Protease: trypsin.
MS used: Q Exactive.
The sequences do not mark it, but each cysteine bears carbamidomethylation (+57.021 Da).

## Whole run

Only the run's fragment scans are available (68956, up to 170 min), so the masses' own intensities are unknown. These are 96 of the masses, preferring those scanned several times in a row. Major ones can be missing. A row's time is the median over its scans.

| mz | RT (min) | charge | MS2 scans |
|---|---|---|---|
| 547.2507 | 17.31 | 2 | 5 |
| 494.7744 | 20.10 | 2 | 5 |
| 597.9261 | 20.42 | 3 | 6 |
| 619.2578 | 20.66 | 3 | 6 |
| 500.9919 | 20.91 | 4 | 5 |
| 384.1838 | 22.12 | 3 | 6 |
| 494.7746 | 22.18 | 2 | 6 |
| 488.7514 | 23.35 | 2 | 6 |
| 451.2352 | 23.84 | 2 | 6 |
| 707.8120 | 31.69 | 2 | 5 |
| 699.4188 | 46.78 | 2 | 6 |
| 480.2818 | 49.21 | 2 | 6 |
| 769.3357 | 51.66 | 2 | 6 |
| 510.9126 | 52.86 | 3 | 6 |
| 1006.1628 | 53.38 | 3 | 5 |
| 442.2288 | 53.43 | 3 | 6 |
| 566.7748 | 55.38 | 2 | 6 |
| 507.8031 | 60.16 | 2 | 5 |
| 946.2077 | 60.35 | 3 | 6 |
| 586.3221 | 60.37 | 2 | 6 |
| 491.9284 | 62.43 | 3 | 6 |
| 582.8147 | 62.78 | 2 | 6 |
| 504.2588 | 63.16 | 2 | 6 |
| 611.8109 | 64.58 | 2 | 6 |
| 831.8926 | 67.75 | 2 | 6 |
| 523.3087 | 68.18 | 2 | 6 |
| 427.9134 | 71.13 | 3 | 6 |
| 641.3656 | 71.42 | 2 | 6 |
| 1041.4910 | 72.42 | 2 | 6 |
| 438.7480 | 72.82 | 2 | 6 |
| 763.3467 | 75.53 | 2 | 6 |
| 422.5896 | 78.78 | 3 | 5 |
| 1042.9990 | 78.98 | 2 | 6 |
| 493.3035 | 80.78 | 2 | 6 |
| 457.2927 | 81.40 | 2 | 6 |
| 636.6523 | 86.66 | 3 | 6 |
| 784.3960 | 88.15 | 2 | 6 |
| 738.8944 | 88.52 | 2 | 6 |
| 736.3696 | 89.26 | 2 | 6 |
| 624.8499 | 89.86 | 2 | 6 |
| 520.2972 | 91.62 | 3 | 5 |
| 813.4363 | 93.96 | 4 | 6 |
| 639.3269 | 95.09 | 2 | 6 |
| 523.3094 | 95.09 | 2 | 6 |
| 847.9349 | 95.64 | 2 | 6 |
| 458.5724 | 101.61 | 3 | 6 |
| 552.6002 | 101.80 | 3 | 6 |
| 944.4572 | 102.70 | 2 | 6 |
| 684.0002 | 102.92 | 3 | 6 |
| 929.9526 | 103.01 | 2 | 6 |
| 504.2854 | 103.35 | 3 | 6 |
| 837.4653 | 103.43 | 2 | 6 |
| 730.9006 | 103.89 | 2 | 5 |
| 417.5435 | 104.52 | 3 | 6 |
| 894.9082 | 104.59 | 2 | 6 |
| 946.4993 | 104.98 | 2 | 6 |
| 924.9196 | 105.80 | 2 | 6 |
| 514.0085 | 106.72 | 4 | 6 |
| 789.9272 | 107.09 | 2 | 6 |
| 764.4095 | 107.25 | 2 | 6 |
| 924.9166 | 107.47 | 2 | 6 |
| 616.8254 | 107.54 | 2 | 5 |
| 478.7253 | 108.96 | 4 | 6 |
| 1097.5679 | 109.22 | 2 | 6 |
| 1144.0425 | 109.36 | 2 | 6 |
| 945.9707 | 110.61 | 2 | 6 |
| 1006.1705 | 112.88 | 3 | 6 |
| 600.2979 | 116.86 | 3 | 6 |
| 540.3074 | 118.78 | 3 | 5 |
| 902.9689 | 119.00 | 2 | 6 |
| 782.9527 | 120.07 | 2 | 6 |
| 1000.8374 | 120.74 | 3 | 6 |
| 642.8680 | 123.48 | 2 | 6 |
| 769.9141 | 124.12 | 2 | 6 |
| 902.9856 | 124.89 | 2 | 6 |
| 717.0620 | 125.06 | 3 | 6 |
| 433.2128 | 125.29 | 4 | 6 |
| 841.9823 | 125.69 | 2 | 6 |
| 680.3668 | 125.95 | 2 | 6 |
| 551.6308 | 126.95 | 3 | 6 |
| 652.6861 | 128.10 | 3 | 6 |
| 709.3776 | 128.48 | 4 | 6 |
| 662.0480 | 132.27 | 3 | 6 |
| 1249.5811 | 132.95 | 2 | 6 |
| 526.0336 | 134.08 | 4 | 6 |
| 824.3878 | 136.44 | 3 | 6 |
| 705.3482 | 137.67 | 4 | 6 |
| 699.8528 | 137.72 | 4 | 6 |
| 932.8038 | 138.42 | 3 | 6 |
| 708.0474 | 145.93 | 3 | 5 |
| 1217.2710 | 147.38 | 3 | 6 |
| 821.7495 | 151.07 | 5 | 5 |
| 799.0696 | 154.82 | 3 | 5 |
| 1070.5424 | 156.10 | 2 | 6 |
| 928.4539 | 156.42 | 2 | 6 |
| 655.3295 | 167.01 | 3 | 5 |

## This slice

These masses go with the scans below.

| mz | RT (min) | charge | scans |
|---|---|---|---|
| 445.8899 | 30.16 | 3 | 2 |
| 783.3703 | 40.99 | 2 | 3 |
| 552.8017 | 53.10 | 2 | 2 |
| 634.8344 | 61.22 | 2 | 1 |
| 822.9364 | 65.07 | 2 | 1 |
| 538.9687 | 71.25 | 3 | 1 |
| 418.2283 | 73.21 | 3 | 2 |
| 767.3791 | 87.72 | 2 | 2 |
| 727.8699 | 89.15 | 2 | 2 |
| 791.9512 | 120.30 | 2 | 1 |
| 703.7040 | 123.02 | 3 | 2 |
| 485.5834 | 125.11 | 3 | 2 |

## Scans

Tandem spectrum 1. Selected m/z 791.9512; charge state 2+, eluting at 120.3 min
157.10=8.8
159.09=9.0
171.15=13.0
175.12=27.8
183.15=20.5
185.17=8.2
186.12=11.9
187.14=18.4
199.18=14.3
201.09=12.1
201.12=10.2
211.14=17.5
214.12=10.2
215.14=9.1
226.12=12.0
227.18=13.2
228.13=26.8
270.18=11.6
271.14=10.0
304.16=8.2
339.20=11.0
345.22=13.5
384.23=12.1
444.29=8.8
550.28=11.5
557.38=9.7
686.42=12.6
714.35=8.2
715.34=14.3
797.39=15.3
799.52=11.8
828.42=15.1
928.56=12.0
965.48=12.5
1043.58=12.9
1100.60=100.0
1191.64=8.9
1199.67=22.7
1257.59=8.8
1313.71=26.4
Peptide: GVINVGDEIEIVGIR
Probability correct: 0.99
Other possibilities: -
Ions assigned:
m/z 175.12: y1+
m/z 345.22: y3+
m/z 444.29: y4+
m/z 557.38: y5+
m/z 686.42: y6+
m/z 928.56: y8+
m/z 1043.58: y9+
m/z 1100.60: y10+
m/z 1199.67: y11+
m/z 1313.71: y12+
m/z 157.10: b2+
m/z 270.18: b3+
m/z 384.23: b4+
m/z 186.12: internal NV-CO
m/z 214.12: internal NV
m/z 228.13: internal IN
m/z 271.14: internal NVG

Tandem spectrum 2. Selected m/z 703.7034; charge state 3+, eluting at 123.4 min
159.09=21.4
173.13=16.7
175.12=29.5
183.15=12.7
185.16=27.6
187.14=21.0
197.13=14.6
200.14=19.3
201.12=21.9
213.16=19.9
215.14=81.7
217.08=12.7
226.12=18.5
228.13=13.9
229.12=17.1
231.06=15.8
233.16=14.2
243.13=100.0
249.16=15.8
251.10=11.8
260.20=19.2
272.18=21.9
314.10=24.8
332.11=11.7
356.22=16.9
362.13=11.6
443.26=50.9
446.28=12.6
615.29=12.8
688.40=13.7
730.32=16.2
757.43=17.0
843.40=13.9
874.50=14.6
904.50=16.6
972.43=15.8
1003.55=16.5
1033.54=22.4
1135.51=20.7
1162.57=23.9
Peptide: none found

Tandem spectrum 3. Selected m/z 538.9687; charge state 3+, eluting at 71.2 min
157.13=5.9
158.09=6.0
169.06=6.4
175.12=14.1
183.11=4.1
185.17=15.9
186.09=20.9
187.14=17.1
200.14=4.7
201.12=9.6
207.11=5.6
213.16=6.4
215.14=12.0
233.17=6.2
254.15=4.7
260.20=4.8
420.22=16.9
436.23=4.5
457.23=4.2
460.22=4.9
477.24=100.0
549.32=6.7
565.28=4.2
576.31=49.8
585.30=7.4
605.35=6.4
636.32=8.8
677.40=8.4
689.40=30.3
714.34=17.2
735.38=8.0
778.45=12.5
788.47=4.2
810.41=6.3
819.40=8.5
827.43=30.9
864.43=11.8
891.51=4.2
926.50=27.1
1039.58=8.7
Peptide: KNQVDELVLVGGSTR
Probability correct: 0.99
Other possibilities: -
Ions assigned:
m/z 175.12: y1+
m/z 420.22: y4+
m/z 477.24: y5+
m/z 576.31: y6+
m/z 689.40: y7+
m/z 788.47: y8+
m/z 585.30: b5+
m/z 714.34: b6+
m/z 827.43: b7+
m/z 926.50: b8+
m/z 1039.58: b9+
m/z 158.09: y1-NH3+
m/z 460.22: y5-NH3+
m/z 735.38: y14-NH3++
m/z 810.41: b7-NH3+
m/z 185.17: internal LV-CO
m/z 213.16: internal LV
m/z 457.23: internal VDEL

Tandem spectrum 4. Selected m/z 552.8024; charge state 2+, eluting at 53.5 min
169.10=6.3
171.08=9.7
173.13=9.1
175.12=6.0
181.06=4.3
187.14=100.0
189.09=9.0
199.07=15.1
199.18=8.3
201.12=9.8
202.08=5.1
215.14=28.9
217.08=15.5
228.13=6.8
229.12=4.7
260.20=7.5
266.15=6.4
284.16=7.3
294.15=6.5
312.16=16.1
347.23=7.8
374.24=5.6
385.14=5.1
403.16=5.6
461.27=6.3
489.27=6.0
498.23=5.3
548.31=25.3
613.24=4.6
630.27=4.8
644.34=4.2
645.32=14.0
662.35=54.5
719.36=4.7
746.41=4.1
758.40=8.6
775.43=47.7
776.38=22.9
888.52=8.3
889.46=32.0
Peptide: TILGTEDNIK as its M+1 isotope
Probability correct: 0.99
Other possibilities: -
Ions assigned:
m/z 260.20: y2+
m/z 374.24: y3+
m/z 489.27: y4+
m/z 719.36: y6+
m/z 776.38: y7+
m/z 889.46: y8+
m/z 215.14: b2+
m/z 187.14: a2+

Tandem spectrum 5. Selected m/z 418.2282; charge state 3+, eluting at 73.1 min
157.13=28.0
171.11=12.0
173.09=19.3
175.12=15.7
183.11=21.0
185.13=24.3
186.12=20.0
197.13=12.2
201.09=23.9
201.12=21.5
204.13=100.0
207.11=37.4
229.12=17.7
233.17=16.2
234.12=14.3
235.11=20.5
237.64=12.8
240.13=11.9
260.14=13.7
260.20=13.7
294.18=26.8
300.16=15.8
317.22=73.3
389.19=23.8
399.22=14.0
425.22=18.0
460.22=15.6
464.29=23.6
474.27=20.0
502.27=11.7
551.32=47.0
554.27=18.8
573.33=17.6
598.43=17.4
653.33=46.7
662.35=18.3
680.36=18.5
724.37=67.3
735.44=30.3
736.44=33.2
Peptide: MKEIAESFLGK
Probability correct: 0.99
Other possibilities: -
Ions assigned:
m/z 204.13: y2+
m/z 317.22: y3+
m/z 464.29: y4+
m/z 551.32: y5+
m/z 680.36: y6+
m/z 260.14: b2+
m/z 389.19: b3+
m/z 502.27: b4+
m/z 186.12: y2-H2O+
m/z 662.35: y6-H2O+

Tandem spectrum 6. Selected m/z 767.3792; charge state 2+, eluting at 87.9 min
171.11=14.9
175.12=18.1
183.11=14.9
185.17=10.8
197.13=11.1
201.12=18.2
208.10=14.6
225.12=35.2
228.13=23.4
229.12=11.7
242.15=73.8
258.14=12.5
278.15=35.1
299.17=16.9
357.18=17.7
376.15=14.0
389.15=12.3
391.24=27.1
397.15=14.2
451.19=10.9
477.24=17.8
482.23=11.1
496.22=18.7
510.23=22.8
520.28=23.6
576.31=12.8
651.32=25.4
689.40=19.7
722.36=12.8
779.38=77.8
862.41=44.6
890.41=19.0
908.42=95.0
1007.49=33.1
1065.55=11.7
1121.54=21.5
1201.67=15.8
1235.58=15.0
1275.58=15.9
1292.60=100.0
Peptide: LQGNNVEGAMELMK
Probability correct: 0.99
Other possibilities: -
Ions assigned:
m/z 278.15: y2+
m/z 391.24: y3+
m/z 520.28: y4+
m/z 651.32: y5+
m/z 722.36: y6+
m/z 779.38: y7+
m/z 908.42: y8+
m/z 1007.49: y9+
m/z 1121.54: y10+
m/z 1235.58: y11+
m/z 1292.60: y12+
m/z 242.15: b2+
m/z 299.17: b3+
m/z 890.41: y8-H2O+
m/z 1275.58: y12-NH3+
m/z 225.12: b2-NH3+
m/z 510.23: b5-NH3+
m/z 201.12: internal VE-CO
m/z 229.12: internal VE
m/z 357.18: internal VEGA
m/z 389.15: internal EGAM

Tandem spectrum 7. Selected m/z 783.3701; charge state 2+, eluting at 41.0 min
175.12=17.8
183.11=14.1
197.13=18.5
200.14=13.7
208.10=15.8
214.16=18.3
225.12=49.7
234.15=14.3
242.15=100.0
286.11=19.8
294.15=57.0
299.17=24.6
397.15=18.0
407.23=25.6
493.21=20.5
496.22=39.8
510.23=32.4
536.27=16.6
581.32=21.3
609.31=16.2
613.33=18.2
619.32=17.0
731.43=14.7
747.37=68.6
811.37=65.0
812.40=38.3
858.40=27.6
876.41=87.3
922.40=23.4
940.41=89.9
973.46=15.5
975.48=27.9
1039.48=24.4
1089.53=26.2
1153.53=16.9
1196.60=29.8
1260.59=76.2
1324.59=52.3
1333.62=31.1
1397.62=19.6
Compared with scan 6, the neutral mass is about 31.98 Da heavier. Shared peaks include scan 6's b2+ and b3+. Moved by the same mass: that scan's y7+ to 811.37, y8+ to 940.41, y9+ to 1039.48, y10+ to 1153.53, y12+ to 1324.59.
Peptide: LQGNNVEGAM[Oxidation]ELM[Oxidation]K
Probability correct: 0.99
Other possibilities: -
Ions assigned:
m/z 294.15: y2+
m/z 407.23: y3+
m/z 536.27: y4+
m/z 811.37: y7+
m/z 940.41: y8+
m/z 1039.48: y9+
m/z 1153.53: y10+
m/z 1324.59: y12+
m/z 242.15: b2+
m/z 299.17: b3+
m/z 619.32: y5-CH4SO+
m/z 747.37: y7-CH4SO+
m/z 876.41: y8-CH4SO+
m/z 922.40: y8-H2O+
m/z 975.48: y9-CH4SO+
m/z 1089.53: y10-CH4SO+
m/z 1260.59: y12-CH4SO+
m/z 225.12: b2-NH3+
m/z 510.23: b5-NH3+
m/z 609.31: b6-NH3+
m/z 214.16: a2+
m/z 286.11: internal GNN

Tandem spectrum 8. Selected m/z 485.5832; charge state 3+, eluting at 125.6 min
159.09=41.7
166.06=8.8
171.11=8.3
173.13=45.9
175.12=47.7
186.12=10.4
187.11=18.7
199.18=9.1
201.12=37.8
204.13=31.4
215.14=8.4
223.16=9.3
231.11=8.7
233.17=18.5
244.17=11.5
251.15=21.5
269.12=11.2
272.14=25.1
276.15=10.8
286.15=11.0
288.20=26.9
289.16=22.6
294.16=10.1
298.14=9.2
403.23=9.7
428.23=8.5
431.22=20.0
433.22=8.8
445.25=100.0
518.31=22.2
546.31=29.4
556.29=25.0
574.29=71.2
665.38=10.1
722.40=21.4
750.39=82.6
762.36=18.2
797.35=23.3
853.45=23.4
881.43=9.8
Peptide: ERFLFGMEGVNR
Probability correct: 0.99
Other possibilities: -
Ions assigned:
m/z 175.12: y1+
m/z 289.16: y2+
m/z 445.25: y4+
m/z 574.29: y5+
m/z 762.36: y7+
m/z 286.15: b2+
m/z 433.22: b3+
m/z 546.31: b4+
m/z 750.39: b6+
m/z 881.43: b7+
m/z 272.14: y2-NH3+
m/z 428.23: y4-NH3+
m/z 556.29: y5-H2O+
m/z 269.12: b2-NH3+
m/z 518.31: a4+
m/z 722.40: a6+

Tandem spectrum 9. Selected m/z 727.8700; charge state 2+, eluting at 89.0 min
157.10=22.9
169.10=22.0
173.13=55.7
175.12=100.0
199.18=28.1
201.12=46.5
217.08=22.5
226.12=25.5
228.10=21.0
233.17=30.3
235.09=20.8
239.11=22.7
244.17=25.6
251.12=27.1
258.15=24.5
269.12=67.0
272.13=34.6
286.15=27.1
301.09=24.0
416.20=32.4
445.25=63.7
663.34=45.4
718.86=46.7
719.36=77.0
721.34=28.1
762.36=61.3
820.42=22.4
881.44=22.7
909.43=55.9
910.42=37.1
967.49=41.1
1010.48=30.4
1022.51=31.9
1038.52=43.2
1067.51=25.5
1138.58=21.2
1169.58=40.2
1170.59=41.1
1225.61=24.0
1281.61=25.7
The same neutral mass as scan 8, in a different charge state, but 37 min earlier. The peaks in common include scan 8's b2+, b7+, y1+, y4+ and y7+.
Peptide: ERFLFGMEGVNR
Probability correct: 0.99
Other possibilities: -
Ions assigned:
m/z 175.12: y1+
m/z 445.25: y4+
m/z 762.36: y7+
m/z 909.43: y8+
m/z 1022.51: y9+
m/z 1169.58: y10+
m/z 663.34: y11++
m/z 286.15: b2+
m/z 881.44: b7+
m/z 1010.48: b8+
m/z 1067.51: b9+
m/z 272.13: y2-NH3+
m/z 269.12: b2-NH3+
m/z 416.20: b3-NH3+
m/z 718.86: parent-H2O++
m/z 719.36: parent-NH3++
m/z 157.10: internal GV
m/z 1170.59: y10+ 13C

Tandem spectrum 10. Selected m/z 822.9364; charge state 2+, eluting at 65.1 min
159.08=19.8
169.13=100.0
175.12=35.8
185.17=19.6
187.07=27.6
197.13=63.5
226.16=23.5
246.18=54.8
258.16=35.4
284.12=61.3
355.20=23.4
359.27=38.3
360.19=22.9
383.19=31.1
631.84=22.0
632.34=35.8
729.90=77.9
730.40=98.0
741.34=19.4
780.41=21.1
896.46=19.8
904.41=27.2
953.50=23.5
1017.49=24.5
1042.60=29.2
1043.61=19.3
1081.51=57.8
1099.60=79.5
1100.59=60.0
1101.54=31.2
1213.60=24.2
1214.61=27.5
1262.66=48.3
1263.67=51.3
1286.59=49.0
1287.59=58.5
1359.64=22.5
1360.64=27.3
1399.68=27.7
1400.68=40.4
Peptide: GEPVYGPKDDIDLPK as its M+2 isotope
Probability correct: 0.40
Other possibilities: AMVAAEVRTGDVGGRR (0.05)
Ions assigned (first sequence):
m/z 187.07: b2+
m/z 284.12: b3+
m/z 383.19: b4+
m/z 1286.59: b12+
m/z 1399.68: b13+
m/z 226.16: y2-H2O+
m/z 159.08: a2+
m/z 355.20: a4+
m/z 1287.59: b12+ 13C
m/z 1400.68: b13+ 13C

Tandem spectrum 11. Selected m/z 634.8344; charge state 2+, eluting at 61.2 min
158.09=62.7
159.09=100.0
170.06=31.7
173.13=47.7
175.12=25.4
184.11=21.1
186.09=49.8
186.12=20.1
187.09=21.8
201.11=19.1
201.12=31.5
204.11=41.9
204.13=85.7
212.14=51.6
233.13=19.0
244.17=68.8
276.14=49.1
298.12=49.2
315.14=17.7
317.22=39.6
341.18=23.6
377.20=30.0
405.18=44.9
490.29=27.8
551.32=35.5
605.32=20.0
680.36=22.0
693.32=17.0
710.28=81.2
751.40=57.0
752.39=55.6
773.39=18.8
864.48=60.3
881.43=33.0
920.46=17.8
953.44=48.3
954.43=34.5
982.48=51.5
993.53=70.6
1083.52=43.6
Relative to scan 5, the neutral mass is about 15.99 Da heavier. The peaks in common include that scan's y2+, y3+, y5+ and y6+. Moved by the same mass: that scan's b2+ to 276.14, b3+ to 405.18.
Peptide: M[Oxidation]KEIAESFLGK
Probability correct: 0.99
Other possibilities: -
Ions assigned:
m/z 204.13: y2+
m/z 317.22: y3+
m/z 551.32: y5+
m/z 680.36: y6+
m/z 751.40: y7+
m/z 864.48: y8+
m/z 993.53: y9+
m/z 276.14: b2+
m/z 405.18: b3+
m/z 186.12: y2-H2O+
m/z 212.14: b2-CH4SO+
m/z 341.18: b3-CH4SO+

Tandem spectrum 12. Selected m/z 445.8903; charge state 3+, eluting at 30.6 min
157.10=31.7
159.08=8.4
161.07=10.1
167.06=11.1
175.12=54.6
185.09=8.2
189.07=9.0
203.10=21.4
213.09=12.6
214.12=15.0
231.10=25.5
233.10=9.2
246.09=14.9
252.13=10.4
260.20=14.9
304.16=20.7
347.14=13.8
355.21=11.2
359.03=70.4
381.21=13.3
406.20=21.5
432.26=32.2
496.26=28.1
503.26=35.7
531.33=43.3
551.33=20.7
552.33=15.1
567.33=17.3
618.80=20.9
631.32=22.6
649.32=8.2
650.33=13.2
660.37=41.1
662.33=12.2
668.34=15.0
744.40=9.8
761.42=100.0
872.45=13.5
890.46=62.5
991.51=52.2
Peptide: VGGMTETEVKER
Probability correct: 0.90
Other possibilities: -
Ions assigned:
m/z 175.12: y1+
m/z 304.16: y2+
m/z 432.26: y3+
m/z 531.33: y4+
m/z 660.37: y5+
m/z 761.42: y6+
m/z 381.21: y6++
m/z 890.46: y7+
m/z 991.51: y8+
m/z 496.26: y8++
m/z 618.80: y11++
m/z 157.10: b2+
m/z 214.12: b3+
m/z 872.45: y7-H2O+
m/z 668.34: parent++
m/z 161.07: internal GM-CO
m/z 189.07: internal GM
m/z 203.10: internal TE-CO
m/z 213.09: internal TE-H2O
m/z 231.10: internal TE
m/z 233.10: internal MT
m/z 246.09: internal GGM
m/z 347.14: internal GGMT

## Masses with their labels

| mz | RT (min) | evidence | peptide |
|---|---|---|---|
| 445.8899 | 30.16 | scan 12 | VGGMTETEVKER |
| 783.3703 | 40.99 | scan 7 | LQGNNVEGAM[Oxidation]ELM[Oxidation]K |
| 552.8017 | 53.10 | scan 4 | TILGTEDNIK as its M+1 isotope |
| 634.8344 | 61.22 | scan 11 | M[Oxidation]KEIAESFLGK |
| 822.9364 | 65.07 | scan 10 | GEPVYGPKDDIDLPK as its M+2 isotope (only a guess) |
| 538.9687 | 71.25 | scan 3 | KNQVDELVLVGGSTR |
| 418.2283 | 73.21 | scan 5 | MKEIAESFLGK |
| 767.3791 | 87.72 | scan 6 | LQGNNVEGAMELMK |
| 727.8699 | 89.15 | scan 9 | ERFLFGMEGVNR |
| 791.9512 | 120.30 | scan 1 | GVINVGDEIEIVGIR |
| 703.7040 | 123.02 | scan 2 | unknown |
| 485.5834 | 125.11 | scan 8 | ERFLFGMEGVNR |